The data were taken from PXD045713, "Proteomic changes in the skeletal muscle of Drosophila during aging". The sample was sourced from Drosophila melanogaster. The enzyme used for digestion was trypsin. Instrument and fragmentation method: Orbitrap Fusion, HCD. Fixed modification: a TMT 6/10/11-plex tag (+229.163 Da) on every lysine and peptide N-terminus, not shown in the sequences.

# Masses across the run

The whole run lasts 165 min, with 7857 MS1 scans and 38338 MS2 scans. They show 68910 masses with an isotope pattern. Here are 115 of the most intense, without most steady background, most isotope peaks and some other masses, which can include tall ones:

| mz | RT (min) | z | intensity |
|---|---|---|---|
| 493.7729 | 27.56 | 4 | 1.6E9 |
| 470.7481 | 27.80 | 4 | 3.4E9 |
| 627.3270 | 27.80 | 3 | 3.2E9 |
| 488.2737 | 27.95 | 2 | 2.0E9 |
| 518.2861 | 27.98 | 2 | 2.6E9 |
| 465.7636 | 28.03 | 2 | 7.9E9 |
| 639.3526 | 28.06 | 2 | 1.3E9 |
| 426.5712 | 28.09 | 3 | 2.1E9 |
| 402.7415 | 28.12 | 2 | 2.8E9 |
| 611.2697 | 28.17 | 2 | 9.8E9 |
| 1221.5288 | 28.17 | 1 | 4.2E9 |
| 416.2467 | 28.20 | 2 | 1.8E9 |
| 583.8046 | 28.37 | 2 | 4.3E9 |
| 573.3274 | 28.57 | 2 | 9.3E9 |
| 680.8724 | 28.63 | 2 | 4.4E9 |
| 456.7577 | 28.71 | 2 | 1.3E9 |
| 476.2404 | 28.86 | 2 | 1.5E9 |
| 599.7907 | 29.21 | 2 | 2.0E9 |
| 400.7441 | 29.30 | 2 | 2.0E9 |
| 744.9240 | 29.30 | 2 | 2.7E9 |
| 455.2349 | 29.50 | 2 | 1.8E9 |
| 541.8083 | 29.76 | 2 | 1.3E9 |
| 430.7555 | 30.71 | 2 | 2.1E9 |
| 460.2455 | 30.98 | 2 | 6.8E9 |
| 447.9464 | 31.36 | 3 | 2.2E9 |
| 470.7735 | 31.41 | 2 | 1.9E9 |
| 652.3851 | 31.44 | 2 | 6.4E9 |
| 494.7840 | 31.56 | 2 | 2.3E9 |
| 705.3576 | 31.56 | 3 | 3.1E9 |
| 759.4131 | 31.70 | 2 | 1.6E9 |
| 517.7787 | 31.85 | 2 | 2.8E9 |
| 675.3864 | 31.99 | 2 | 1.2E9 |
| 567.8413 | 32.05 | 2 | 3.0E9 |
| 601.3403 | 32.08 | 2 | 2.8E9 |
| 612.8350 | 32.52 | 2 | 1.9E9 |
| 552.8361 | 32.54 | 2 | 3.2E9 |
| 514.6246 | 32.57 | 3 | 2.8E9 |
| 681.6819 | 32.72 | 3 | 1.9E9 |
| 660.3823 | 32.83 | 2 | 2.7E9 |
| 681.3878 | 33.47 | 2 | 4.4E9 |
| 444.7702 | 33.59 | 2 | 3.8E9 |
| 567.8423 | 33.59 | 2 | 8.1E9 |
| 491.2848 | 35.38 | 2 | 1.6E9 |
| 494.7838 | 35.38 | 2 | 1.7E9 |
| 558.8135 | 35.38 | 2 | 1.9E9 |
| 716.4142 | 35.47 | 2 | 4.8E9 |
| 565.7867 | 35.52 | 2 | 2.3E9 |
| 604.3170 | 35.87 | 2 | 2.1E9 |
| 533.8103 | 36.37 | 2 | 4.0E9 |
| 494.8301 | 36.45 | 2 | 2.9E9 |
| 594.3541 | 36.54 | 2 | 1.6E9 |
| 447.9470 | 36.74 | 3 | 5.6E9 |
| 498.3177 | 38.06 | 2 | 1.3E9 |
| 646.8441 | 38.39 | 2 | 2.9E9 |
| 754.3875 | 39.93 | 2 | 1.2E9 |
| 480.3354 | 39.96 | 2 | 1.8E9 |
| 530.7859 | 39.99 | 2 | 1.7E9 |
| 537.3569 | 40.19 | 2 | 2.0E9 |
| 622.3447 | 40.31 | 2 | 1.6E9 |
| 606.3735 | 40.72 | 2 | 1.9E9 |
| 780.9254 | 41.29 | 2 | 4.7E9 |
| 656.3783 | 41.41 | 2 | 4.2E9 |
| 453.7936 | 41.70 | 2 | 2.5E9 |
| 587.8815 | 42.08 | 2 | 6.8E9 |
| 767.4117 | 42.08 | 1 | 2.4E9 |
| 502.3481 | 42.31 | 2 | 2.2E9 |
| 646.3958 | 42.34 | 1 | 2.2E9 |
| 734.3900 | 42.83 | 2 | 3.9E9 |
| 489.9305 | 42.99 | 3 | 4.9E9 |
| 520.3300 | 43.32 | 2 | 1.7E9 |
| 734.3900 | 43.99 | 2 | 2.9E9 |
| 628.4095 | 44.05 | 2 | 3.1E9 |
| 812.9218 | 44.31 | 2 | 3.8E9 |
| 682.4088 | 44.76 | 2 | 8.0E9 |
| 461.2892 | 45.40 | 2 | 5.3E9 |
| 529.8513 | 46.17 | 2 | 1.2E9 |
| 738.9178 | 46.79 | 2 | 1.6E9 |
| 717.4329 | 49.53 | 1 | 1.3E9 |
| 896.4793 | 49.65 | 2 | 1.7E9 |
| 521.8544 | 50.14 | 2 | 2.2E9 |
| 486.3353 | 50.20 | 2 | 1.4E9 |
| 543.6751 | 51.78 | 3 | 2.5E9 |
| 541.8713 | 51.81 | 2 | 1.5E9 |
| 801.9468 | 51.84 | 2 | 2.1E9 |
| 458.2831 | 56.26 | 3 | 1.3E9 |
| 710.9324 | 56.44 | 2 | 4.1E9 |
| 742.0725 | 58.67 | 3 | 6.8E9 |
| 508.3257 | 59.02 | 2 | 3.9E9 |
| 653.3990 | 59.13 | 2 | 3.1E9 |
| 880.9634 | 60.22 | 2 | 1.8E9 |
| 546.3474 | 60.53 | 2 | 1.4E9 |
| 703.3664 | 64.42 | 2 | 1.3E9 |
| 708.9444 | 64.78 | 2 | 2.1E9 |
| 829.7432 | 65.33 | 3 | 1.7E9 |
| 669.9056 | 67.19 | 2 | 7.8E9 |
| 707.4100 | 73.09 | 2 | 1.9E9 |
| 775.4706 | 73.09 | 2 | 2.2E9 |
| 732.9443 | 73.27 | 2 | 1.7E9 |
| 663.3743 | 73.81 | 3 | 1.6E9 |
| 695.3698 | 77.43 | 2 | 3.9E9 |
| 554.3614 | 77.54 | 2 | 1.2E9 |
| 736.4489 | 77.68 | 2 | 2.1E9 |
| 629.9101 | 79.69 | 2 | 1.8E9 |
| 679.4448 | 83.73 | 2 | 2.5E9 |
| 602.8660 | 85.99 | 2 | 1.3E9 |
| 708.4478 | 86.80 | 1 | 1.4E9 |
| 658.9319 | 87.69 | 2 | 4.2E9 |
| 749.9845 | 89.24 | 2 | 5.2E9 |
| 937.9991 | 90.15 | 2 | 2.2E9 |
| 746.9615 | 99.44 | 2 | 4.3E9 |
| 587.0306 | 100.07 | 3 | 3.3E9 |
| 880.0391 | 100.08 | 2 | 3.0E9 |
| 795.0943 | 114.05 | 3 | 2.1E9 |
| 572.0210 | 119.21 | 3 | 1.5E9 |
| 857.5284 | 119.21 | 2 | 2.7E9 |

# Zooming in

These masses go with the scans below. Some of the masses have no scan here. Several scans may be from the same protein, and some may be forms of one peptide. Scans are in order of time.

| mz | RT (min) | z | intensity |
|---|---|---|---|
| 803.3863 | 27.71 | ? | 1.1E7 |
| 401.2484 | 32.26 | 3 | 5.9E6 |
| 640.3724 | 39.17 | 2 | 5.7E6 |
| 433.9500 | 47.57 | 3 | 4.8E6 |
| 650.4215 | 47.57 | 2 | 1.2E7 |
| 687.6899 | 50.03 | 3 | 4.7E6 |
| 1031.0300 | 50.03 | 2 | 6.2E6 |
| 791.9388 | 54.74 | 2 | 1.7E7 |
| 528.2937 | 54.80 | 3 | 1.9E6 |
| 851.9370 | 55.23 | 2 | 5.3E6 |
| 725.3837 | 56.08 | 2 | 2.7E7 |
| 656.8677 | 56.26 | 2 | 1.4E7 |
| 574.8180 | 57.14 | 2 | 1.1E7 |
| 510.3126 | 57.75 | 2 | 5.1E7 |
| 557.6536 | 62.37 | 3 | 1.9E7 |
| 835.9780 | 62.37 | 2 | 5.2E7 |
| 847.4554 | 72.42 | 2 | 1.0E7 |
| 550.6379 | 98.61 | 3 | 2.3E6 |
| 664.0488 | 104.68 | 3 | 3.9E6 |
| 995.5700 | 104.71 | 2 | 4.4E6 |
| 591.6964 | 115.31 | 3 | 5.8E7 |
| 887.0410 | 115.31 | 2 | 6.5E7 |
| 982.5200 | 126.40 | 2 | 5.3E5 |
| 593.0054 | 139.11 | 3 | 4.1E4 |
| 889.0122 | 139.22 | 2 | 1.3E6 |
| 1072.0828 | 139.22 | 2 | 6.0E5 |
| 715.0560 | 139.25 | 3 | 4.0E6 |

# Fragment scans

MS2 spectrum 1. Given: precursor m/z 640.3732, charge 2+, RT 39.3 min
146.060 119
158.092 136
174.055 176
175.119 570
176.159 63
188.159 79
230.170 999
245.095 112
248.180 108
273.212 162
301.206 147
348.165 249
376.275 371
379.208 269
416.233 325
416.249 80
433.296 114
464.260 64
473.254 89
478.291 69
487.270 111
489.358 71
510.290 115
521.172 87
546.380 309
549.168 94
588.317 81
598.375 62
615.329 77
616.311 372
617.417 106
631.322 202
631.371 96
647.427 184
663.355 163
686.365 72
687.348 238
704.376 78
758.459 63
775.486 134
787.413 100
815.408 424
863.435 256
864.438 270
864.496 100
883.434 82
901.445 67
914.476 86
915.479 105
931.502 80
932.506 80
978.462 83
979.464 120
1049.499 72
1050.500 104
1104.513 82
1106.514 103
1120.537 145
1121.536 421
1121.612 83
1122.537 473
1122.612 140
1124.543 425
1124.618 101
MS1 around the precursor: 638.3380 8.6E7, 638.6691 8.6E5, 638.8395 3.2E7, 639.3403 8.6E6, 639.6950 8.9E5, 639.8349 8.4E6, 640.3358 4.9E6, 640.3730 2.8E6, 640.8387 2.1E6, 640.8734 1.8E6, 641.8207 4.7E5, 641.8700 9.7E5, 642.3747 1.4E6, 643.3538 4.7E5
Matched peaks: 376.275 y1 +K, 864.496 y6, 416.249 b1 +W, 631.371 prec-H2O 2+, 230.170 cleaved tag
Possible sequences:
1. WTTANTK 75%

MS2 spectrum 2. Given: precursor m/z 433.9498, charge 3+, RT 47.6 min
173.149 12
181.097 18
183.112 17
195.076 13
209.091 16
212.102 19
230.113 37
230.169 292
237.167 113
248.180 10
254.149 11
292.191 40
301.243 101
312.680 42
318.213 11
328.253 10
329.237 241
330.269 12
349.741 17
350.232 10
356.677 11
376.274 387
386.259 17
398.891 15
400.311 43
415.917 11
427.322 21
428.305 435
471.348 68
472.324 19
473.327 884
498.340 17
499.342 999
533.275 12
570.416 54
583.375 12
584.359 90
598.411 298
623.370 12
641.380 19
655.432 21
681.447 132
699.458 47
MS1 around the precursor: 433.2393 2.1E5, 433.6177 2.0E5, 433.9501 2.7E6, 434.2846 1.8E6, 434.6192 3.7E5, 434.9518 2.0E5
Matched peaks: 376.274 y1 +K, 473.327 y2 +P, 237.167 y2 2+, 329.237 b1 +V, 428.305 b2 +V, 499.342 b3 +A, 598.411 b4 +V, 699.458 b5 +T, 583.375 y3-H2O, 584.359 y3-NH3, 681.447 b5-H2O, 301.243 a1, 400.311 a2, 471.348 a3, 570.416 a4, 212.102 internal TQ-H2O, 230.113 internal TQ, 230.169 cleaved tag
Possible sequences:
1. VVAVTQPK 99%

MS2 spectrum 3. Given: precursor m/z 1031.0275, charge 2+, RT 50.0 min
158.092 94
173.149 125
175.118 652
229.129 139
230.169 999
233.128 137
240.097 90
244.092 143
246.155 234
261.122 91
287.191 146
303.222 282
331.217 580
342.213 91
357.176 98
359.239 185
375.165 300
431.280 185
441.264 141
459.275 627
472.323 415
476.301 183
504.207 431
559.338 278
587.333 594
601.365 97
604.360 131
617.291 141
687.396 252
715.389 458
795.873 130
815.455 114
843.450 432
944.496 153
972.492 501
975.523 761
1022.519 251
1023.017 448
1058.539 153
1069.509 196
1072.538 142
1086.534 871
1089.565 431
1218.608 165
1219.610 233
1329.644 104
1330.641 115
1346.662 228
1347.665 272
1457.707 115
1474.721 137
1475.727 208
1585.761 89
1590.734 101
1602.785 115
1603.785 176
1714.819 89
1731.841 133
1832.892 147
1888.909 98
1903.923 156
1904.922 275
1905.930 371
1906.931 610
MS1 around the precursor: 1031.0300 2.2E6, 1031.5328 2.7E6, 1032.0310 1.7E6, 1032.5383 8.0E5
Matched peaks: 175.118 y1 +R, 246.155 y2 +A, 359.239 y3 +I, 472.323 y4 +I, 601.365 y5 +E, 975.523 y8 +PYN, 1089.565 y9 +N, 1218.608 y10 +E, 1474.721 y12 +QQ, 1602.785 y13 +Q, 331.217 b1 +T, 459.275 b2 +Q, 587.333 b3 +Q, 715.389 b4 +Q, 843.450 b5 +Q, 972.492 b6 +E, 1086.534 b7 +N, 1346.662 b9 +PY, 158.092 y1-NH3, 229.129 y2-NH3, 342.213 y3-NH3, 1072.538 y9-NH3, 1457.707 y12-NH3, 1585.761 y13-NH3, 441.264 b2-H2O, 1069.509 b7-NH3, 303.222 a1, 431.280 a2, 559.338 a3, 687.396 a4, 815.455 a5, 944.496 a6, 1058.539 a7, 1022.519 prec-NH3 2+, 233.128 internal PY-CO, 244.092 internal EN, 261.122 internal PY, 357.176 internal NEI, 375.165 internal NPY, 504.207 internal ENPY, 617.291 internal PYNEI, 230.169 cleaved tag, 1023.017 prec-NH3 2+ M+1, 1219.610 y10 M+1, 1347.665 b9 M+1, 1475.727 y12 M+1, 1603.785 y13 M+1
Possible sequences:
1. TQQQQENPYNEIIAR 99%

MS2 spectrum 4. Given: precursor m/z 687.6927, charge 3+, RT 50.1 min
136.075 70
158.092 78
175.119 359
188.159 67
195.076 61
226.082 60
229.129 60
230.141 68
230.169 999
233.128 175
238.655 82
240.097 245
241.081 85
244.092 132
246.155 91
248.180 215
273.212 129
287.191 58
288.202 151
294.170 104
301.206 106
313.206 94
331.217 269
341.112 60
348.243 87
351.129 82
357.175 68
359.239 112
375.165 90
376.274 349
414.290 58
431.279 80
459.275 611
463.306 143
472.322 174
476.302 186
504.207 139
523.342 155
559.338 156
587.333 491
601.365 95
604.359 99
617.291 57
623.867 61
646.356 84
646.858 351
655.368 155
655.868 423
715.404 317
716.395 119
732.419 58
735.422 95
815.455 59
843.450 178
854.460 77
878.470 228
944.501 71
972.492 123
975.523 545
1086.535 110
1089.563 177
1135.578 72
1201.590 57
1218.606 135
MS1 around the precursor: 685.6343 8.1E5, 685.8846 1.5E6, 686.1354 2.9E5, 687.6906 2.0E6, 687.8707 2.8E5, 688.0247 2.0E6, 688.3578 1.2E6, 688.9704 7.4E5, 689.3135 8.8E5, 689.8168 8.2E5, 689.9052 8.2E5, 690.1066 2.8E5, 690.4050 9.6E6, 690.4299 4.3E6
The same neutral mass as scan 3, in a different charge state and at about the same time. Shared peaks include scan 3's y1, y2, y3, y4, y5, y8, y9 and y10.
Matched peaks: 175.119 y1 +R, 246.155 y2 +A, 359.239 y3 +I, 472.322 y4 +I, 601.365 y5 +E, 878.470 y7 +YN, 975.523 y8 +P, 1089.563 y9 +N, 1218.606 y10 +E, 331.217 b1 +T, 459.275 b2 +Q, 587.333 b3 +Q, 843.450 b5 +QQ, 972.492 b6 +E, 1086.535 b7 +N, 158.092 y1-NH3, 229.129 y2-NH3, 1201.590 y10-NH3, 431.279 a2, 559.338 a3, 815.455 a5, 944.501 a6, 226.082 internal EN-H2O, 244.092 internal EN, 357.175 internal NEI, 375.165 internal NPY, 504.207 internal ENPY, 617.291 internal PYNEI, 136.075 imm(Y), 230.169 cleaved tag
Possible sequences:
1. TQQQQENPYNEIIAR 90%

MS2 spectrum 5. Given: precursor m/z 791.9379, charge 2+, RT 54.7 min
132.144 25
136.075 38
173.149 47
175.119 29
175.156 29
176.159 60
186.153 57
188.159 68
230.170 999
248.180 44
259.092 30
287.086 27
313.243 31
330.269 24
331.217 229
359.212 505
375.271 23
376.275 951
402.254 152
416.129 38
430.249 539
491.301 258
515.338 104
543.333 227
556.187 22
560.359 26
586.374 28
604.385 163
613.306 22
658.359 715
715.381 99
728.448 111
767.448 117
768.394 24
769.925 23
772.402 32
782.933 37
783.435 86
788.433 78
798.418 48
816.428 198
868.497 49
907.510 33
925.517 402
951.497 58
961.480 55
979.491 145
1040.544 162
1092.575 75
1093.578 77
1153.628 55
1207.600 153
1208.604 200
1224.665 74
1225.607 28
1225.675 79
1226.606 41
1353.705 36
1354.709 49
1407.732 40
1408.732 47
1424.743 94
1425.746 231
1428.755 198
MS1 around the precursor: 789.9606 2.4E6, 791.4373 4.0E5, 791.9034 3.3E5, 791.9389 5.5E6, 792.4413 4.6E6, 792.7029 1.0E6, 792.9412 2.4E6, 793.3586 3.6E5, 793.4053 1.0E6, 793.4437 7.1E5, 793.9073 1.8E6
Matched peaks: 376.275 y1 +K, 491.301 y2 +D, 604.385 y3 +I, 767.448 y4 +Y, 868.497 y5 +T, 925.517 y6 +G, 1040.544 y7 +D, 1153.628 y8 +I, 1224.665 y9 +A, 359.212 b1 +E, 430.249 b2 +A, 543.333 b3 +I, 658.359 b4 +D, 715.381 b5 +G, 816.428 b6 +T, 979.491 b7 +Y, 1092.575 b8 +I, 1207.600 b9 +D, 586.374 y3-H2O, 907.510 y6-H2O, 798.418 b6-H2O, 961.480 b7-H2O, 331.217 a1, 402.254 a2, 515.338 a3, 788.433 a6, 951.497 a7, 782.933 prec-H2O 2+, 136.075 imm(Y), 230.170 cleaved tag, 1093.578 b8 M+1, 1208.604 b9 M+1, 1225.675 y9 M+1
Possible sequences:
1. EAIDGTYIDK 99%

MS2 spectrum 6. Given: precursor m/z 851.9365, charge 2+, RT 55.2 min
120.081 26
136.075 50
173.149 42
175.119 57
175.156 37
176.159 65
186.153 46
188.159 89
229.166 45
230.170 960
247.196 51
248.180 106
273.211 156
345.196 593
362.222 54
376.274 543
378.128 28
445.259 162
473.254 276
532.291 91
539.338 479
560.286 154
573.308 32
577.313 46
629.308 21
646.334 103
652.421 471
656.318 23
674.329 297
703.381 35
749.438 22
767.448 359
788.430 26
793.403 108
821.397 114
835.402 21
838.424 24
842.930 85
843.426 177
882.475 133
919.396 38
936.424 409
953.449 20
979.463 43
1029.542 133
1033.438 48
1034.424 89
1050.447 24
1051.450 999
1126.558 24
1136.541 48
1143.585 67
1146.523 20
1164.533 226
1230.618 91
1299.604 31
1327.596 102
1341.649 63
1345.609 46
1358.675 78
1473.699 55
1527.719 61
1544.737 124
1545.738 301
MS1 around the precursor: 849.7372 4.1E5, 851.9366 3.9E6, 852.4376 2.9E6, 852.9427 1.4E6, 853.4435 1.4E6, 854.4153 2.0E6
Matched peaks: 376.274 y1 +K, 539.338 y2 +Y, 652.421 y3 +I, 767.448 y4 +D, 882.475 y5 +D, 1029.542 y6 +F, 1143.585 y7 +N, 1230.618 y8 +S, 1358.675 y9 +Q, 345.196 b1 +D, 473.254 b2 +Q, 560.286 b3 +S, 674.329 b4 +N, 821.397 b5 +F, 936.424 b6 +D, 1051.450 b7 +D, 1164.533 b8 +I, 1327.596 b9 +Y, 749.438 y4-H2O, 1126.558 y7-NH3, 1341.649 y9-NH3, 656.318 b4-H2O, 919.396 b6-NH3, 1033.438 b7-H2O, 1034.424 b7-NH3, 1146.523 b8-H2O, 445.259 a2, 532.291 a3, 646.334 a4, 793.403 a5, 1136.541 a8, 1299.604 a9, 842.930 prec-H2O 2+, 843.426 prec-NH3 2+, 378.128 internal FDD, 120.081 imm(F), 136.075 imm(Y), 230.170 cleaved tag
Possible sequences:
1. DQSNFDDIYK 99%

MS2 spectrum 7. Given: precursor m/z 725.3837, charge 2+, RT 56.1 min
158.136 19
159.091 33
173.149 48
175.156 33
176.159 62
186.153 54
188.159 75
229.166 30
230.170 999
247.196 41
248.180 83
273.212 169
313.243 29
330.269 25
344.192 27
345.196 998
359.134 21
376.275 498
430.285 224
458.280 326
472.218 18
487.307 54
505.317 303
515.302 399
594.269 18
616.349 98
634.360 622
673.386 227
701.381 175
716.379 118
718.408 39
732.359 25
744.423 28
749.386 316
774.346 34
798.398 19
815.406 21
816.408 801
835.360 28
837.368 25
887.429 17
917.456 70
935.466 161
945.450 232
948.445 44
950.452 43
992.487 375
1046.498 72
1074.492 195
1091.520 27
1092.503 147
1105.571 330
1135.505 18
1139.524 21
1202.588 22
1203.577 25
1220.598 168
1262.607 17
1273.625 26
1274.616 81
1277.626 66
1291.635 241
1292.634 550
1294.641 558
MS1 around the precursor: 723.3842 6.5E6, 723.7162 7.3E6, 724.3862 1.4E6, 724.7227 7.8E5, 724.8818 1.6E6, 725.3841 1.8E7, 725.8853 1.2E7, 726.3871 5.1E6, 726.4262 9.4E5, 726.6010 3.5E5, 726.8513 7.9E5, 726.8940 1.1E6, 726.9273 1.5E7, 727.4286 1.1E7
Matched peaks: 376.275 y1 +K, 505.317 y2 +E, 634.360 y3 +E, 749.386 y4 +D, 935.466 y5 +W, 992.487 y6 +G, 1105.571 y7 +L, 345.196 b1 +D, 458.280 b2 +L, 515.302 b3 +G, 701.381 b4 +W, 816.408 b5 +D, 945.450 b6 +E, 1074.492 b7 +E, 616.349 y3-H2O, 732.359 y4-NH3, 917.456 y5-H2O, 798.398 b5-H2O, 430.285 a2, 487.307 a3, 673.386 a4, 1046.498 a7, 716.379 prec-H2O 2+, 359.134 internal GWD, 472.218 internal LGWD, 159.091 imm(W), 230.170 cleaved tag
Possible sequences:
1. DLGWDEEK 99%

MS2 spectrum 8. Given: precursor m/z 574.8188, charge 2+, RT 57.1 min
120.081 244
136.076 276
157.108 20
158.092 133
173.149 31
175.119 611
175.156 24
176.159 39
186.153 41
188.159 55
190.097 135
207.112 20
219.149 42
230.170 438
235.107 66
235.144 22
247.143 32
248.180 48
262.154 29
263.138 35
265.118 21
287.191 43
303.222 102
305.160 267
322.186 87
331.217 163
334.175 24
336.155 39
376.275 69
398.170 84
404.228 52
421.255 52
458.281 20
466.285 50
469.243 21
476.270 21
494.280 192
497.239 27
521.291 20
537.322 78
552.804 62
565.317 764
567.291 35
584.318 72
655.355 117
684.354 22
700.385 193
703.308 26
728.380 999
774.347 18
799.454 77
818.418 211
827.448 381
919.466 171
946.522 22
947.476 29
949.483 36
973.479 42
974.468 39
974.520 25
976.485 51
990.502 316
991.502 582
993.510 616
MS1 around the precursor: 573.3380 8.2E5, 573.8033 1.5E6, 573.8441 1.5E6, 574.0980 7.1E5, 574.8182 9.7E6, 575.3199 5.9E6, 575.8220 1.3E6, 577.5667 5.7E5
Matched peaks: 175.119 y1 +R, 322.186 y2 +F, 421.255 y3 +V, 584.318 y4 +Y, 655.355 y5 +A, 818.418 y6 +Y, 331.217 b1 +T, 494.280 b2 +Y, 565.317 b3 +A, 728.380 b4 +Y, 827.448 b5 +V, 974.520 b6 +F, 157.108 y1-H2O, 158.092 y1-NH3, 305.160 y2-NH3, 404.228 y3-NH3, 567.291 y4-NH3, 476.270 b2-H2O, 303.222 a1, 466.285 a2, 537.322 a3, 700.385 a4, 799.454 a5, 946.522 a6, 207.112 internal YA-CO, 219.149 internal VF-CO, 235.107 internal YA, 235.144 internal YV-CO, 247.143 internal VF, 263.138 internal YV, 334.175 internal AYV, 398.170 internal YAY, 497.239 internal YAYV, 120.081 imm(F), 136.076 imm(Y), 230.170 cleaved tag
Possible sequences:
1. TYAYVFR 99%

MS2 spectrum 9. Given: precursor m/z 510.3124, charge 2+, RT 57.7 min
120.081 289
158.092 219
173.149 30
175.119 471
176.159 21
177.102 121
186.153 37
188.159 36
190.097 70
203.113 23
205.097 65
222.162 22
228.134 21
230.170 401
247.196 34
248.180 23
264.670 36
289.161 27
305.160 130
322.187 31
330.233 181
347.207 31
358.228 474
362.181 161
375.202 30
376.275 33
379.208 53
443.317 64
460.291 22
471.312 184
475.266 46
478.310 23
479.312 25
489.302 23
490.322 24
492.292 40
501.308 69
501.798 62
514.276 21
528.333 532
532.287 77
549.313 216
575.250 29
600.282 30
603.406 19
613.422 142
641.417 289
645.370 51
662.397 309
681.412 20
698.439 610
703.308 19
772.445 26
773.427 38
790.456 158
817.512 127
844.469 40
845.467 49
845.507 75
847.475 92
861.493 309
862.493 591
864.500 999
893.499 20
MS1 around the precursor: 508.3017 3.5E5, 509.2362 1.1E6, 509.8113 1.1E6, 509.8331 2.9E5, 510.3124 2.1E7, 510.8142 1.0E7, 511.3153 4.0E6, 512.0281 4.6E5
Matched peaks: 175.119 y1 +R, 322.187 y2 +F, 379.208 y3 +G, 492.292 y4 +L, 549.313 y5 +G, 662.397 y6 +I, 358.228 b1 +Q, 471.312 b2 +I, 528.333 b3 +G, 641.417 b4 +L, 698.439 b5 +G, 845.507 b6 +F, 158.092 y1-NH3, 305.160 y2-NH3, 362.181 y3-NH3, 475.266 y4-NH3, 532.287 y5-NH3, 645.370 y6-NH3, 681.412 b5-NH3, 330.233 a1, 443.317 a2, 613.422 a4, 817.512 a6, 501.308 prec-H2O 2+, 501.798 prec-NH3 2+, 177.102 internal GF-CO, 205.097 internal GF, 228.134 internal GLG, 375.202 internal GLGF, 120.081 imm(F), 230.170 cleaved tag
Possible sequences:
1. QIGLGFR 99%

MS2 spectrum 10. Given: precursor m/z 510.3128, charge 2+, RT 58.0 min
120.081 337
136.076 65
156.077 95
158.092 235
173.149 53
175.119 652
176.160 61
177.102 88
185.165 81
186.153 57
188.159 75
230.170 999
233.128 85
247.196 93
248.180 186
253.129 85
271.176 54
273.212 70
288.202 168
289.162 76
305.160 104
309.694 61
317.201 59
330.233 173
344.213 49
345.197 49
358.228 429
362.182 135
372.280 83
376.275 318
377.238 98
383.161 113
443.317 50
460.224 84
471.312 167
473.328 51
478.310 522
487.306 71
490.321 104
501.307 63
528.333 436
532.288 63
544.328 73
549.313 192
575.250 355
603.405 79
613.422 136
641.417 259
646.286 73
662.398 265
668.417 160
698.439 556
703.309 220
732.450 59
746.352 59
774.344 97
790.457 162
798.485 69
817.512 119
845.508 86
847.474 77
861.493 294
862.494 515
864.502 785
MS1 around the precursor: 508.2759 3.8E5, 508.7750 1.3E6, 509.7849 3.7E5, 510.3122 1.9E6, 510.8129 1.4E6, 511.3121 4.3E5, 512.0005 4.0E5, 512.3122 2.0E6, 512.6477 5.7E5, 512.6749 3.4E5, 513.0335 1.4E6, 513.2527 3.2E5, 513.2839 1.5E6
The same precursor as scan 9 and at about the same time. Recurring here: scan 9's b2, b3, b4, b5, b6, y1, y5 and y6.
Matched peaks: 175.119 y1 +R, 549.313 y5, 662.398 y6 +I, 358.228 b1 +Q, 471.312 b2 +I, 528.333 b3 +G, 641.417 b4 +L, 698.439 b5 +G, 845.508 b6 +F, 158.092 y1-NH3, 305.160 y2-NH3, 362.182 y3-NH3, 532.288 y5-NH3, 330.233 a1, 443.317 a2, 613.422 a4, 817.512 a6, 501.307 prec-H2O 2+, 120.081 imm(F), 230.170 cleaved tag
Possible sequences:
1. QIGLGFR 99%

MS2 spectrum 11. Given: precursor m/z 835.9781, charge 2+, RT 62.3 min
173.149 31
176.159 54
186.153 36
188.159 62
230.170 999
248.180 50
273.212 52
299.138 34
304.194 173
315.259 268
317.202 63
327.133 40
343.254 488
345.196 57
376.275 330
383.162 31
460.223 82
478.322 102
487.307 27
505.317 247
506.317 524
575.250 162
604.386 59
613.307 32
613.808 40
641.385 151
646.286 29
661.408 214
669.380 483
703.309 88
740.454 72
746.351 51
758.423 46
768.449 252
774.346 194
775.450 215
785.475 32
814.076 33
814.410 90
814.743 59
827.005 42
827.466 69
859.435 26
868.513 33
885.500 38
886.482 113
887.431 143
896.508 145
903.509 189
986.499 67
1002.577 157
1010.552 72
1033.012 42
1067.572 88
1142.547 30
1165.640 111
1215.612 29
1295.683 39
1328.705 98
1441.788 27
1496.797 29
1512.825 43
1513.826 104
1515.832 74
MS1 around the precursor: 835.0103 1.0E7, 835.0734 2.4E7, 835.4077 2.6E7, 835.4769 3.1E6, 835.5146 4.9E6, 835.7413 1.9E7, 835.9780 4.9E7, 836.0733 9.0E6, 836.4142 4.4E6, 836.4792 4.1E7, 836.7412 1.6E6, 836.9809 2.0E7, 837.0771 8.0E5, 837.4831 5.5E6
Matched peaks: 376.275 y1 +K, 505.317 y2 +E, 604.386 y3 +V, 661.408 y4 +G, 775.450 y5 +N, 903.509 y6 +Q, 1002.577 y7 +V, 1165.640 y8 +Y, 1328.705 y9 +Y, 343.254 b1 +L, 506.317 b2 +Y, 669.380 b3 +Y, 768.449 b4 +V, 896.508 b5 +Q, 1010.552 b6 +N, 1067.572 b7 +G, 1295.683 b9 +VE, 487.307 y2-H2O, 758.423 y5-NH3, 885.500 y6-H2O, 886.482 y6-NH3, 315.259 a1, 478.322 a2, 641.385 a3, 740.454 a4, 868.513 a5, 827.466 prec-NH3 2+, 299.138 internal YY-CO, 327.133 internal YY, 230.170 cleaved tag
Possible sequences:
1. LYYVQNGVEK 99%

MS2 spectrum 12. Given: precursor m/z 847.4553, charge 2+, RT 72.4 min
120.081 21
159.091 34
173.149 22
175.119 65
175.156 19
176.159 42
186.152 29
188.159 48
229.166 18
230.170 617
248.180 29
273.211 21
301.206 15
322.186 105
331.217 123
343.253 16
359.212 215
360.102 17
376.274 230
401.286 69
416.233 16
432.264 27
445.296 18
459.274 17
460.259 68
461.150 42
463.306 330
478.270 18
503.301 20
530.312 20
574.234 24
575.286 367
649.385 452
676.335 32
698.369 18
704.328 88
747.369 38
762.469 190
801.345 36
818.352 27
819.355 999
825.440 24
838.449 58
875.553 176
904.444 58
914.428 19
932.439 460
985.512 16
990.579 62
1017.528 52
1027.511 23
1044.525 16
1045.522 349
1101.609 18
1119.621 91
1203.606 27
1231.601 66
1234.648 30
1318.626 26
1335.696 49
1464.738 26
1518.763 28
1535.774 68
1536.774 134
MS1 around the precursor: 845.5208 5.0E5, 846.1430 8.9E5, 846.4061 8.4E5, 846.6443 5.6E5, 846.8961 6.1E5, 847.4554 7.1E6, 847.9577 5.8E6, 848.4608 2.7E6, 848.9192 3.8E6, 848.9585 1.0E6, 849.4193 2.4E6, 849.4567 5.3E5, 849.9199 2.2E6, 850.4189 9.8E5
Matched peaks: 376.274 y1 +K, 463.306 y2 +S, 649.385 y3 +W, 762.469 y4 +I, 875.553 y5 +I, 990.579 y6 +D, 1119.621 y7 +E, 1234.648 y8 +D, 1335.696 y9 +T, 359.212 b1 +E, 460.259 b2 +T, 575.286 b3 +D, 704.328 b4 +E, 819.355 b5 +D, 932.439 b6 +I, 1045.522 b7 +I, 1231.601 b8 +W, 1318.626 b9 +S, 445.296 y2-H2O, 1101.609 y7-H2O, 801.345 b5-H2O, 914.428 b6-H2O, 1027.511 b7-H2O, 331.217 a1, 432.264 a2, 676.335 a4, 904.444 a6, 1017.528 a7, 1203.606 a8, 838.449 prec-H2O 2+, 360.102 internal DED, 461.150 internal TDED, 159.091 imm(W), 230.170 cleaved tag
Possible sequences:
1. ETDEDIIWSK 99%

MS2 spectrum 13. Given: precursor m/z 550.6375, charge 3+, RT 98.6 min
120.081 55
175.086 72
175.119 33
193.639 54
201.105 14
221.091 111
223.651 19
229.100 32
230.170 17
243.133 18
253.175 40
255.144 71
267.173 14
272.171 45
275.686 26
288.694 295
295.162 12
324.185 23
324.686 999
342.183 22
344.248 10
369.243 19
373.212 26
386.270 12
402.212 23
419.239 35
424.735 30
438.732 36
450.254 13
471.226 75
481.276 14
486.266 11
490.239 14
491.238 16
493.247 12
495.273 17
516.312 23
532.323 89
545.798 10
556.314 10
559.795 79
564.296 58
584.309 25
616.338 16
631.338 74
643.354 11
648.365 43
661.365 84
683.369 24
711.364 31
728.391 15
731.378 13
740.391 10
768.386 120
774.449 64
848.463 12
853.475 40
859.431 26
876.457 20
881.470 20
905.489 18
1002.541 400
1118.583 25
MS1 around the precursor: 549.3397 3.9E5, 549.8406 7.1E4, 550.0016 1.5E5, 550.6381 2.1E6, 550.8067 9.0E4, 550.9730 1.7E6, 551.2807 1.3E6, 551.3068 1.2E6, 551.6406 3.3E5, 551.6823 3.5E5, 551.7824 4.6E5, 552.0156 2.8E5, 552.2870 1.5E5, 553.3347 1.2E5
Matched peaks: 175.119 y1 +R, 272.171 y2 +P, 419.239 y3 +F, 532.323 y4 +I, 661.365 y5 +E, 774.449 y6 +I, 905.489 y7 +M, 1002.541 y8 +P, 386.270 b1 +R, 193.639 b1 2+, 267.173 b2 2+ +F, 648.365 b3 +D, 324.686 b3 2+, 373.212 b4 2+ +P, 876.457 b5 +M, 438.732 b5 2+, 495.273 b6 2+ +I, 1118.583 b7 +E, 559.795 b7 2+, 616.338 b8 2+ +I, 255.144 y2-NH3, 402.212 y3-NH3, 643.354 y5-H2O, 516.312 b2-NH3, 631.338 b3-NH3, 728.391 b4-NH3, 859.431 b5-NH3, 486.266 b6-H2O 2+, 848.463 a5, 201.105 internal PM-CO, 229.100 internal PM, 243.133 internal IE, 342.183 internal PMI, 471.226 internal PMIE, 584.309 internal PMIEI, 731.378 internal PMIEIF, 120.081 imm(F), 230.170 cleaved tag
Possible sequences:
1. RFDPMIEIFPR 99%

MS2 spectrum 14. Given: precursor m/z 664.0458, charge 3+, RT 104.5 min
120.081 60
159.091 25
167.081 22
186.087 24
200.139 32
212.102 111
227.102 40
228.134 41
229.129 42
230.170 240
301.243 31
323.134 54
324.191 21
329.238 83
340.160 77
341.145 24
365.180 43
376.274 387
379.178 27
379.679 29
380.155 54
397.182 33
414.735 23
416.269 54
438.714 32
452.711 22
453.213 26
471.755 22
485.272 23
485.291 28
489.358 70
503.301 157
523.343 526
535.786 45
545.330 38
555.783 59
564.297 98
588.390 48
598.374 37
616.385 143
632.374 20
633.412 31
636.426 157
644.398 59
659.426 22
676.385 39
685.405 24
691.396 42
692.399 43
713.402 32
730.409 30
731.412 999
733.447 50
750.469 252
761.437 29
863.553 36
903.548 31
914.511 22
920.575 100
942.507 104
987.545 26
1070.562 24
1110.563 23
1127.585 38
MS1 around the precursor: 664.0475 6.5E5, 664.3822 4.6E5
Matched peaks: 376.274 y1 +K, 523.343 y2 +F, 636.426 y3 +L, 750.469 y4 +N, 863.553 y5 +L, 920.575 y6 +G, 329.238 b1 +V, 416.269 b2 +S, 503.301 b3 +S, 616.385 b4 +I, 731.412 b5 +D, 942.507 b7 +PN, 1070.562 b8 +Q, 1127.585 b9 +G, 733.447 y4-NH3, 903.548 y6-NH3, 485.291 b3-H2O, 598.374 b4-H2O, 713.402 b5-H2O, 1110.563 b9-NH3, 301.243 a1, 588.390 a4, 914.511 a7, 186.087 internal QG, 200.139 internal LN-CO, 212.102 internal PN, 228.134 internal LN, 340.160 internal PNQ, 397.182 internal PNQG, 120.081 imm(F), 230.170 cleaved tag
Possible sequences:
1. VSSIDPNQGLNLFK 90%

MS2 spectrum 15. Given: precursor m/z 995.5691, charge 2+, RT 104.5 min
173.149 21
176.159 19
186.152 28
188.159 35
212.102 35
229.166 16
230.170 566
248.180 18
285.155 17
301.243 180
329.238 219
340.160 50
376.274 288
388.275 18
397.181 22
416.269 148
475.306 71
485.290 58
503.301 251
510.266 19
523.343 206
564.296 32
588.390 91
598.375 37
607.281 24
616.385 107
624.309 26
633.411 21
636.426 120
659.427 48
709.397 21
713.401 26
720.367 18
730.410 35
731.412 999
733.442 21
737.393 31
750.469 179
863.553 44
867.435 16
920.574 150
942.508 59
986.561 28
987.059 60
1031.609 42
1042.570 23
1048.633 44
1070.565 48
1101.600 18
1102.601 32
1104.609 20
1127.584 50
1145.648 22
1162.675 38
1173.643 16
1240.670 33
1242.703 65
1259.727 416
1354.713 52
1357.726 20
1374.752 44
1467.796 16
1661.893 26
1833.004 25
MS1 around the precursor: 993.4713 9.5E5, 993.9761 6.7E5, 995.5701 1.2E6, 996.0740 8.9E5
The same neutral mass as scan 14, in a different charge state and at about the same time. Shared peaks include scan 14's b8, b9, y1, y2, y3, y4, y5 and y6.
Matched peaks: 376.274 y1 +K, 523.343 y2 +F, 636.426 y3 +L, 750.469 y4 +N, 863.553 y5 +L, 920.574 y6 +G, 1048.633 y7 +Q, 1162.675 y8 +N, 1259.727 y9 +P, 1374.752 y10 +D, 1661.893 y13 +SSI, 329.238 b1 +V, 416.269 b2 +S, 503.301 b3 +S, 616.385 b4 +I, 731.412 b5 +D, 942.508 b7 +PN, 1070.565 b8 +Q, 1127.584 b9 +G, 1240.670 b10 +L, 1354.713 b11 +N, 1467.796 b12 +L, 733.442 y4-NH3, 1031.609 y7-NH3, 1145.648 y8-NH3, 1242.703 y9-NH3, 1357.726 y10-NH3, 485.290 b3-H2O, 598.375 b4-H2O, 713.401 b5-H2O, 301.243 a1, 388.275 a2, 475.306 a3, 588.390 a4, 1042.570 a8, 986.561 prec-H2O 2+, 987.059 prec-NH3 2+, 212.102 internal PN, 285.155 internal GLN, 340.160 internal PNQ, 397.181 internal PNQG, 510.266 internal PNQGL, 624.309 internal PNQGLN, 230.170 cleaved tag
Possible sequences:
1. VSSIDPNQGLNLFK 99%

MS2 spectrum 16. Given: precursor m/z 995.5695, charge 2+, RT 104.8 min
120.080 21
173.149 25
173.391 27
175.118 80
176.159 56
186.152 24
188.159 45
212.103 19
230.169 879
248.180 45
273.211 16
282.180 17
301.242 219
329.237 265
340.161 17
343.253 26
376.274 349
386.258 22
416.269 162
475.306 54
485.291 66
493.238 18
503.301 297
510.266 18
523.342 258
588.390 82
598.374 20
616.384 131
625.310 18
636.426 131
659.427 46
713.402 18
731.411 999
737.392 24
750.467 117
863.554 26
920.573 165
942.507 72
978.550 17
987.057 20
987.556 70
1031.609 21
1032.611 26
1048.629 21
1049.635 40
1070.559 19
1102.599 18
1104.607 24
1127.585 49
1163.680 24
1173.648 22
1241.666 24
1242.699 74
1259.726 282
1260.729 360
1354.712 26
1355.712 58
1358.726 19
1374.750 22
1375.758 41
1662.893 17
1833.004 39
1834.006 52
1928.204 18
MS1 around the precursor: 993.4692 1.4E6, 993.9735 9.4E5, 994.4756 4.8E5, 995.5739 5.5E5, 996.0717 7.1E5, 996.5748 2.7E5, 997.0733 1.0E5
The same precursor as scan 15 and at about the same time. Recurring here: scan 15's y2, y3, y4, y5, y6, y7, y9 and y10.
Matched peaks: 376.274 y1 +K, 523.342 y2 +F, 636.426 y3 +L, 750.467 y4 +N, 863.554 y5 +L, 920.573 y6 +G, 1048.629 y7 +Q, 1259.726 y9 +PN, 1374.750 y10 +D, 329.237 b1 +V, 416.269 b2 +S, 503.301 b3 +S, 616.384 b4 +I, 731.411 b5 +D, 942.507 b7 +PN, 1070.559 b8 +Q, 1127.585 b9 +G, 1354.712 b11 +LN, 1031.609 y7-NH3, 1242.699 y9-NH3, 485.291 b3-H2O, 598.374 b4-H2O, 713.402 b5-H2O, 301.242 a1, 475.306 a3, 588.390 a4, 987.057 prec-NH3 2+, 212.103 internal PN, 340.161 internal PNQ, 510.266 internal PNQGL, 120.080 imm(F), 230.169 cleaved tag, 1032.611 y7-NH3 M+1, 1260.729 y9 M+1
Possible sequences:
1. VSSIDPNQGLNLFK 99%

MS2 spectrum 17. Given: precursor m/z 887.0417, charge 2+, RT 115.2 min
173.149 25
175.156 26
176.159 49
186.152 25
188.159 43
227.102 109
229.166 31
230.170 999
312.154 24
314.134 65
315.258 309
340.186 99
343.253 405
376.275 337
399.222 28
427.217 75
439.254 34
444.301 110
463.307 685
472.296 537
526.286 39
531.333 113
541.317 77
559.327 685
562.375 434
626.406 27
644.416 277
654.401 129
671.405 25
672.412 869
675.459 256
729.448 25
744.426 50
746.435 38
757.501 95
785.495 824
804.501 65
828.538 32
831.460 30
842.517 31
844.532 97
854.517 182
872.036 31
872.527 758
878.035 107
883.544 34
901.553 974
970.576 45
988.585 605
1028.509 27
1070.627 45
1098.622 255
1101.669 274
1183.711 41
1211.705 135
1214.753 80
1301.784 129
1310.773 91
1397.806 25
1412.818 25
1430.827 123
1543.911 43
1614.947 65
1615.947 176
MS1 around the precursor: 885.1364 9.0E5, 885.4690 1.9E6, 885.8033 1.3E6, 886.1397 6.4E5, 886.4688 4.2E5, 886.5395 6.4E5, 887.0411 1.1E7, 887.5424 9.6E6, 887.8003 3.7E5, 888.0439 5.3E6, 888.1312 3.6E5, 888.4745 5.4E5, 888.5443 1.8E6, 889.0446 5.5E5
Matched peaks: 376.275 y1 +K, 463.307 y2 +S, 562.375 y3 +V, 675.459 y4 +I, 804.501 y5 +E, 901.553 y6 +P, 988.585 y7 +S, 1101.669 y8 +L, 1214.753 y9 +L, 1301.784 y10 +S, 1430.827 y11 +E, 343.253 b1 +I, 472.296 b2 +E, 559.327 b3 +S, 672.412 b4 +L, 785.495 b5 +L, 872.527 b6 +S, 1098.622 b8 +PE, 1211.705 b9 +I, 1310.773 b10 +V, 1397.806 b11 +S, 883.544 y6-H2O, 970.576 y7-H2O, 1412.818 y11-H2O, 541.317 b3-H2O, 654.401 b4-H2O, 854.517 b6-H2O, 315.258 a1, 444.301 a2, 531.333 a3, 644.416 a4, 757.501 a5, 844.532 a6, 1070.627 a8, 1183.711 a9, 878.035 prec-H2O 2+, 227.102 internal PE, 314.134 internal SPE, 340.186 internal PEI, 427.217 internal LSPE, 439.254 internal PEIV, 526.286 internal PEIVS, 230.170 cleaved tag
Possible sequences:
1. IESLLSPEIVSK 99%

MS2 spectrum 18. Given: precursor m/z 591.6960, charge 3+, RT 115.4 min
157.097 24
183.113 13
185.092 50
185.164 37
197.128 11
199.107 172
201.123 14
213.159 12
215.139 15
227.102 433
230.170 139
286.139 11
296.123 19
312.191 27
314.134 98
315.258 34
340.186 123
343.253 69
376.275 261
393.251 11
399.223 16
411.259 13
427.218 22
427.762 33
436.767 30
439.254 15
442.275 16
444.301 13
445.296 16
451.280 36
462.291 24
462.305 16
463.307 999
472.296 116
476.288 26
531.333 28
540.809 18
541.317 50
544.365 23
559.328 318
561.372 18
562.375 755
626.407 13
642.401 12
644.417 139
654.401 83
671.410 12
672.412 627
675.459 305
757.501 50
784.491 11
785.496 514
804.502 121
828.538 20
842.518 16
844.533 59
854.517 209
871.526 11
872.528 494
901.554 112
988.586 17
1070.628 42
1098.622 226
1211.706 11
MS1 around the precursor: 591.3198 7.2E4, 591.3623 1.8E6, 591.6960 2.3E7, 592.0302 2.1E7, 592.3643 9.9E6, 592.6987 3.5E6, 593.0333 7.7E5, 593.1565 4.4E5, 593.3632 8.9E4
The same neutral mass as scan 17, in a different charge state and at about the same time. Shared peaks include that scan's b9, y1, y2, y3, y4, y5, y6 and y7.
Matched peaks: 376.275 y1 +K, 463.307 y2 +S, 562.375 y3 +V, 675.459 y4 +I, 804.502 y5 +E, 901.554 y6 +P, 451.280 y6 2+, 988.586 y7 +S, 343.253 b1 +I, 472.296 b2 +E, 559.328 b3 +S, 672.412 b4 +L, 785.496 b5 +L, 872.528 b6 +S, 1098.622 b8 +PE, 1211.706 b9 +I, 445.296 y2-H2O, 544.365 y3-H2O, 442.275 y6-H2O 2+, 541.317 b3-H2O, 654.401 b4-H2O, 854.517 b6-H2O, 315.258 a1, 444.301 a2, 531.333 a3, 644.417 a4, 757.501 a5, 844.533 a6, 1070.628 a8, 157.097 internal SP-CO, 183.113 internal SL-H2O, 185.092 internal SP, 185.164 internal IV-CO, 199.107 internal PE-CO, 201.123 internal SL, 213.159 internal IV, 227.102 internal PE, 296.123 internal SPE-H2O, 314.134 internal SPE, 340.186 internal PEI, 411.259 internal LLSP, 427.218 internal LSPE, 439.254 internal PEIV, 230.170 cleaved tag
Possible sequences:
1. IESLLSPEIVSK 99%

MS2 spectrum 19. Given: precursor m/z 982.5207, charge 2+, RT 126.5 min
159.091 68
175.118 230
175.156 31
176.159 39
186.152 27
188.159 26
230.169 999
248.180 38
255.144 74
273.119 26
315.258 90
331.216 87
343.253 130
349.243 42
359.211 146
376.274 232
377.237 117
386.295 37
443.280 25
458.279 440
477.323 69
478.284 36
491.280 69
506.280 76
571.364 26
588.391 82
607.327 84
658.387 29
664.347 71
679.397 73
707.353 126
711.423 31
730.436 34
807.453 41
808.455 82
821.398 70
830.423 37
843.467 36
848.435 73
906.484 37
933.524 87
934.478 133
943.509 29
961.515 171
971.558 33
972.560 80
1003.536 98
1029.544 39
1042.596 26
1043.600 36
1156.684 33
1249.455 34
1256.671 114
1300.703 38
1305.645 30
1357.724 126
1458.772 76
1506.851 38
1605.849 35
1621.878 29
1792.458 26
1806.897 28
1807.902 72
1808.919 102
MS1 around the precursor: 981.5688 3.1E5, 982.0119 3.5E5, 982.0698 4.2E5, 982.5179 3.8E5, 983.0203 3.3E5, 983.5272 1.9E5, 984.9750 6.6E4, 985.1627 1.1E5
Matched peaks: 175.118 y1 +R, 906.484 y8, 1003.536 y9 +P, 1300.703 y12 +PSL, 1357.724 y13 +G, 1458.772 y14 +T, 1605.849 y15 +F, 359.211 b1 +E, 506.280 b2 +F, 607.327 b3 +T, 664.347 b4 +G, 848.435 b6 +PS, 961.515 b7 +L, 255.144 y2-NH3, 830.423 b6-H2O, 943.509 b7-H2O, 331.216 a1, 478.284 a2, 933.524 a7, 230.169 cleaved tag
Possible sequences:
1. EFTGPSLPVSMVFAPR 90%

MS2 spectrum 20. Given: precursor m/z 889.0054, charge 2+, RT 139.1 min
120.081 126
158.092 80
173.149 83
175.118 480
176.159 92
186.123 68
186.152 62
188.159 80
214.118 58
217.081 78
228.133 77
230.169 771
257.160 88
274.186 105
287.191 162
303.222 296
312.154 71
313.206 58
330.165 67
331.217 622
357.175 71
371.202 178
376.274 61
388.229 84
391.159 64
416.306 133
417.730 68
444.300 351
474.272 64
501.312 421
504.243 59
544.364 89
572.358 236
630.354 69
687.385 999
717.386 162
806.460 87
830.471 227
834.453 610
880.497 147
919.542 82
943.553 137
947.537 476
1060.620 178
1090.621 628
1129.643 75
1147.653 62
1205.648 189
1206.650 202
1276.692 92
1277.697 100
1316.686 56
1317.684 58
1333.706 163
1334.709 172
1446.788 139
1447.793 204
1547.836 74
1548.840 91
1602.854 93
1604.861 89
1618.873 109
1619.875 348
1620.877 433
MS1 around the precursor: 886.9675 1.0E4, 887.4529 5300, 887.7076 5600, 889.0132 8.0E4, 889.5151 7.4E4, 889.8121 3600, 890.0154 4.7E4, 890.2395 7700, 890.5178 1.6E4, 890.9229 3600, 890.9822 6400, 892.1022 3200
Matched peaks: 175.118 y1 +R, 274.186 y2 +V, 388.229 y3 +N, 501.312 y4 +L, 630.354 y5 +E, 717.386 y6 +S, 830.471 y7 +L, 943.553 y8 +I, 1090.621 y9 +F, 1205.648 y10 +D, 1333.706 y11 +Q, 1446.788 y12 +L, 331.217 b1 +T, 444.300 b2 +L, 572.358 b3 +Q, 687.385 b4 +D, 834.453 b5 +F, 947.537 b6 +I, 1060.620 b7 +L, 1147.653 b8 +S, 1276.692 b9 +E, 158.092 y1-NH3, 257.160 y2-NH3, 371.202 y3-NH3, 1316.686 y11-NH3, 1129.643 b8-H2O, 303.222 a1, 416.306 a2, 544.364 a3, 806.460 a5, 919.542 a6, 880.497 prec-NH3 2+, 186.123 internal NV-CO, 214.118 internal NV, 217.081 internal SE, 228.133 internal LN, 312.154 internal LSE-H2O, 330.165 internal LSE, 357.175 internal LQD, 391.159 internal QDF, 504.243 internal LQDF, 120.081 imm(F), 230.169 cleaved tag, 1206.650 y10 M+1, 1277.697 b9 M+1, 1317.684 y11-NH3 M+1, 1334.709 y11 M+1, 1447.793 y12 M+1
Possible sequences:
1. TLQDFILSELNVR 99%

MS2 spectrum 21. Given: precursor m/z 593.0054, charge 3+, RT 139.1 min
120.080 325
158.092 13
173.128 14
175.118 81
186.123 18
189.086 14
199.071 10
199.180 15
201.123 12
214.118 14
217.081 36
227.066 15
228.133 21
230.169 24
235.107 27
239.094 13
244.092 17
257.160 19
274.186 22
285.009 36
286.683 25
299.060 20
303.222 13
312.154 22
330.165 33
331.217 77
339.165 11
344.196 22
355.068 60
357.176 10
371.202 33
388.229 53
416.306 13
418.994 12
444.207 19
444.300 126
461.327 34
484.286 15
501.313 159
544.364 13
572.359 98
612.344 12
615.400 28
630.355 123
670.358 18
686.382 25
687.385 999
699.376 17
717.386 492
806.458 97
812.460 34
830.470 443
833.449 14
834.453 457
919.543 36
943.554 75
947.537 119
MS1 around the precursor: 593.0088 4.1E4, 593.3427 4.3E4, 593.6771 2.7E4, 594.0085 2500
Same neutral mass as scan 20, at another charge and at about the same time. The peaks in common include that scan's y1, y2, y3, y4, y5, y6, y7 and y8.
Matched peaks: 175.118 y1 +R, 274.186 y2 +V, 388.229 y3 +N, 501.313 y4 +L, 630.355 y5 +E, 717.386 y6 +S, 830.470 y7 +L, 943.554 y8 +I, 331.217 b1 +T, 444.300 b2 +L, 572.359 b3 +Q, 687.385 b4 +D, 834.453 b5 +F, 947.537 b6 +I, 158.092 y1-NH3, 257.160 y2-NH3, 371.202 y3-NH3, 484.286 y4-NH3, 612.344 y5-H2O, 699.376 y6-H2O, 812.460 y7-H2O, 670.358 b4-NH3, 303.222 a1, 416.306 a2, 544.364 a3, 806.458 a5, 919.543 a6, 173.128 internal LS-CO, 186.123 internal NV-CO, 189.086 internal SE-CO, 199.071 internal SE-H2O, 201.123 internal LS, 214.118 internal NV, 217.081 internal SE, 228.133 internal LN, 244.092 internal QD, 312.154 internal LSE-H2O, 330.165 internal LSE, 357.176 internal LQD, 444.207 internal SELN, 120.080 imm(F), 230.169 cleaved tag
Possible sequences:
1. TLQDFILSELNVR 99%

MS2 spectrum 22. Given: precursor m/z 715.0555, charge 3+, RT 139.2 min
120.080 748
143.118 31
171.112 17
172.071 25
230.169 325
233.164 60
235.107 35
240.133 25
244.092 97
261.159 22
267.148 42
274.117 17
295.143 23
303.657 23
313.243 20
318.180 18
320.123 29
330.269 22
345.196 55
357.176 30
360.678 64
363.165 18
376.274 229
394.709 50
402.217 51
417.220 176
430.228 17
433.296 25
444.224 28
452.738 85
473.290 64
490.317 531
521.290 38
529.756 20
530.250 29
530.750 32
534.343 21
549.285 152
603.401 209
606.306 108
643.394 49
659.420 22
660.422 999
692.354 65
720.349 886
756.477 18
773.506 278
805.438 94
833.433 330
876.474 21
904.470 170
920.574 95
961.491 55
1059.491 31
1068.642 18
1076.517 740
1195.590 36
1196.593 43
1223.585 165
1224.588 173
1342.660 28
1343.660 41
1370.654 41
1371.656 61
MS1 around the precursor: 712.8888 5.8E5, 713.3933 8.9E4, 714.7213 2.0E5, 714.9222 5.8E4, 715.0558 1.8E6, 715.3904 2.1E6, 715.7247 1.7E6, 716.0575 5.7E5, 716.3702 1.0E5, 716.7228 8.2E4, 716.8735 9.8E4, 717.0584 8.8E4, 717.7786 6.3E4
Matched peaks: 376.274 y1 +K, 490.317 y2 +N, 603.401 y3 +L, 660.422 y4 +G, 773.506 y5 +I, 920.574 y6 +F, 345.196 b1 +D, 402.217 b2 +G, 549.285 b3 +F, 606.306 b4 +G, 720.349 b5 +N, 833.433 b6 +L, 904.470 b7 +A, 961.491 b8 +G, 1076.517 b9 +D, 1223.585 b10 +F, 1370.654 b11 +F, 473.290 y2-NH3, 643.394 y4-NH3, 756.477 y5-NH3, 1059.491 b9-NH3, 521.290 a3, 692.354 a5, 805.438 a6, 876.474 a7, 1195.590 a10, 1342.660 a11, 143.118 internal IG-CO, 171.112 internal IG, 172.071 internal GN, 233.164 internal FI-CO, 244.092 internal AGD, 261.159 internal FI, 267.148 internal FF-CO, 295.143 internal FF, 318.180 internal FIG, 320.123 internal GDF, 357.176 internal LAGD, 120.080 imm(F), 230.169 cleaved tag, 1196.593 a10 M+1, 1224.588 b10 M+1, 1343.660 a11 M+1, 1371.656 b11 M+1
Possible sequences:
1. DGFGNLAGDFFIGLNK 99%

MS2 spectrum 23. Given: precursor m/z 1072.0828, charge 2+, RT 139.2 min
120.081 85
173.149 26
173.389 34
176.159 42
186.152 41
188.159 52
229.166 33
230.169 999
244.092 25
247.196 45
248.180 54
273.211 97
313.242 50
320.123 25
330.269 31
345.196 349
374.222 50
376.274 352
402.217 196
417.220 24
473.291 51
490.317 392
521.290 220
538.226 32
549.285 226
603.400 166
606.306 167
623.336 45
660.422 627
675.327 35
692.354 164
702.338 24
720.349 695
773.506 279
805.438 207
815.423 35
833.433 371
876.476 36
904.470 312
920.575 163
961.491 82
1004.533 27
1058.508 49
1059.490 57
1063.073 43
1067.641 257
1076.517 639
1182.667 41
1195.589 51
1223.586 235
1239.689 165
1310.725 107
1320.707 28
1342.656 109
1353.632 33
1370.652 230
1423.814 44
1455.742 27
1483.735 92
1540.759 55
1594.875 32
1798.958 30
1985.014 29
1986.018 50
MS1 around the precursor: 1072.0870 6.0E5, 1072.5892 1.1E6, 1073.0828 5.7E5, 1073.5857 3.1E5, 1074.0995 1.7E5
Same neutral mass as scan 22, at another charge and at about the same time. The peaks in common include that scan's b10, b11, y1, y2, y3, y4, y5 and y6.
Matched peaks: 376.274 y1 +K, 490.317 y2 +N, 603.400 y3 +L, 660.422 y4 +G, 773.506 y5 +I, 920.575 y6 +F, 1067.641 y7 +F, 1182.667 y8 +D, 1239.689 y9 +G, 1310.725 y10 +A, 1423.814 y11 +L, 1594.875 y13 +GN, 1798.958 y15 +GF, 345.196 b1 +D, 402.217 b2 +G, 549.285 b3 +F, 606.306 b4 +G, 720.349 b5 +N, 833.433 b6 +L, 904.470 b7 +A, 961.491 b8 +G, 1076.517 b9 +D, 1223.586 b10 +F, 1370.652 b11 +F, 1483.735 b12 +I, 1540.759 b13 +G, 473.291 y2-NH3, 702.338 b5-H2O, 815.423 b6-H2O, 1058.508 b9-H2O, 1059.490 b9-NH3, 1353.632 b11-NH3, 374.222 a2, 521.290 a3, 692.354 a5, 805.438 a6, 876.476 a7, 1195.589 a10, 1342.656 a11, 1455.742 a12, 1063.073 prec-H2O 2+, 244.092 internal AGD, 320.123 internal GDF, 120.081 imm(F), 230.169 cleaved tag
Possible sequences:
1. DGFGNLAGDFFIGLNK 99%

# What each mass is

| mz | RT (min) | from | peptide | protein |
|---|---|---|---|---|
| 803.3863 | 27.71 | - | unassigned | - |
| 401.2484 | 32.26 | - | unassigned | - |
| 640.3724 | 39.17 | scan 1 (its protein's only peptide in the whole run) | WTTANTK (uncertain) | LD47540p (Q7K4B2), if the peptide is right (rests on one peptide) |
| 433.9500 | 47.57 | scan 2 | VVAVTQPK | mRpL10 |
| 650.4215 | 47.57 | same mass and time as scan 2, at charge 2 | VVAVTQPK | mRpL10 |
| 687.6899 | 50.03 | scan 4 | TQQQQENPYNEIIAR | mRpL10 |
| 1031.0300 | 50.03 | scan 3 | TQQQQENPYNEIIAR | mRpL10 |
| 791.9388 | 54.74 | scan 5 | EAIDGTYIDK | RpS11-RB |
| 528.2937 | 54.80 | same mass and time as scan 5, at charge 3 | EAIDGTYIDK | RpS11-RB |
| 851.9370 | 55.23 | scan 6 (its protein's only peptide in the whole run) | DQSNFDDIYK | Polr1C (rests on one peptide) |
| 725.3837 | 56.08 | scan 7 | DLGWDEEK | Myo61F |
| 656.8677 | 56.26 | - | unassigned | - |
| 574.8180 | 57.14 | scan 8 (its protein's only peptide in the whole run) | TYAYVFR | Sodium/hydrogen exchanger (B5RIF8) (rests on one peptide) |
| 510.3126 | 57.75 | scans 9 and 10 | QIGLGFR | RpS11-RB |
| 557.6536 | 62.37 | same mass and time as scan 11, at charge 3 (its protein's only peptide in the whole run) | LYYVQNGVEK | Uridine diphosphate glucose pyrophosphatase NUDT14 (F2FB73) (rests on one peptide) |
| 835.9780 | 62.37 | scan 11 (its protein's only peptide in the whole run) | LYYVQNGVEK | Uridine diphosphate glucose pyrophosphatase NUDT14 (F2FB73) (rests on one peptide) |
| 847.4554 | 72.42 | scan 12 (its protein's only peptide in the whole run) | ETDEDIIWSK | axo (rests on one peptide) |
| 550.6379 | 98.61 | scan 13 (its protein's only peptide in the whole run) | RFDPMIEIFPR | Inx3 (rests on one peptide) |
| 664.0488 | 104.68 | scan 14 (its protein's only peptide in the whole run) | VSSIDPNQGLNLFK | WD repeat-containing protein 44 (Q8IMK1) (rests on one peptide) |
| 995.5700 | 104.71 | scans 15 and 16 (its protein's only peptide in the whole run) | VSSIDPNQGLNLFK | WD repeat-containing protein 44 (Q8IMK1) (rests on one peptide) |
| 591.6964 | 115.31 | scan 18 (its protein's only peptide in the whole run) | IESLLSPEIVSK | Hsdl2 (rests on one peptide) |
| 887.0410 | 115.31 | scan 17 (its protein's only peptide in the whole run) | IESLLSPEIVSK | Hsdl2 (rests on one peptide) |
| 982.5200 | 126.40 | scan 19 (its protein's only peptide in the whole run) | EFTGPSLPVSMVFAPR | Nup98-96 (rests on one peptide) |
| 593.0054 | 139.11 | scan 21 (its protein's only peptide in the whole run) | TLQDFILSELNVR | IleRS (rests on one peptide) |
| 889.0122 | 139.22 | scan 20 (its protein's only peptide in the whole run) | TLQDFILSELNVR | IleRS (rests on one peptide) |
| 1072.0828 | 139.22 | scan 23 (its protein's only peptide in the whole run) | DGFGNLAGDFFIGLNK | Uncharacterized protein, isoform E (B7Z0B2) (rests on one peptide) |
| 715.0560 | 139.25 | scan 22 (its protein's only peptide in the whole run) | DGFGNLAGDFFIGLNK | Uncharacterized protein, isoform E (B7Z0B2) (rests on one peptide) |

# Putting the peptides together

- Scans 2, 3 and 4: 2 peptides of Large ribosomal subunit protein uL10m (mRpL10, Q9VPL3). These scans cover residues 43-50 and 68-82 of its 248 residues.
- Scans 5, 9 and 10: 2 peptides of Small ribosomal subunit protein uS17 (RpS11-RB, C4JD65). These scans cover residues 41-47 and 51-60 of its 160 residues.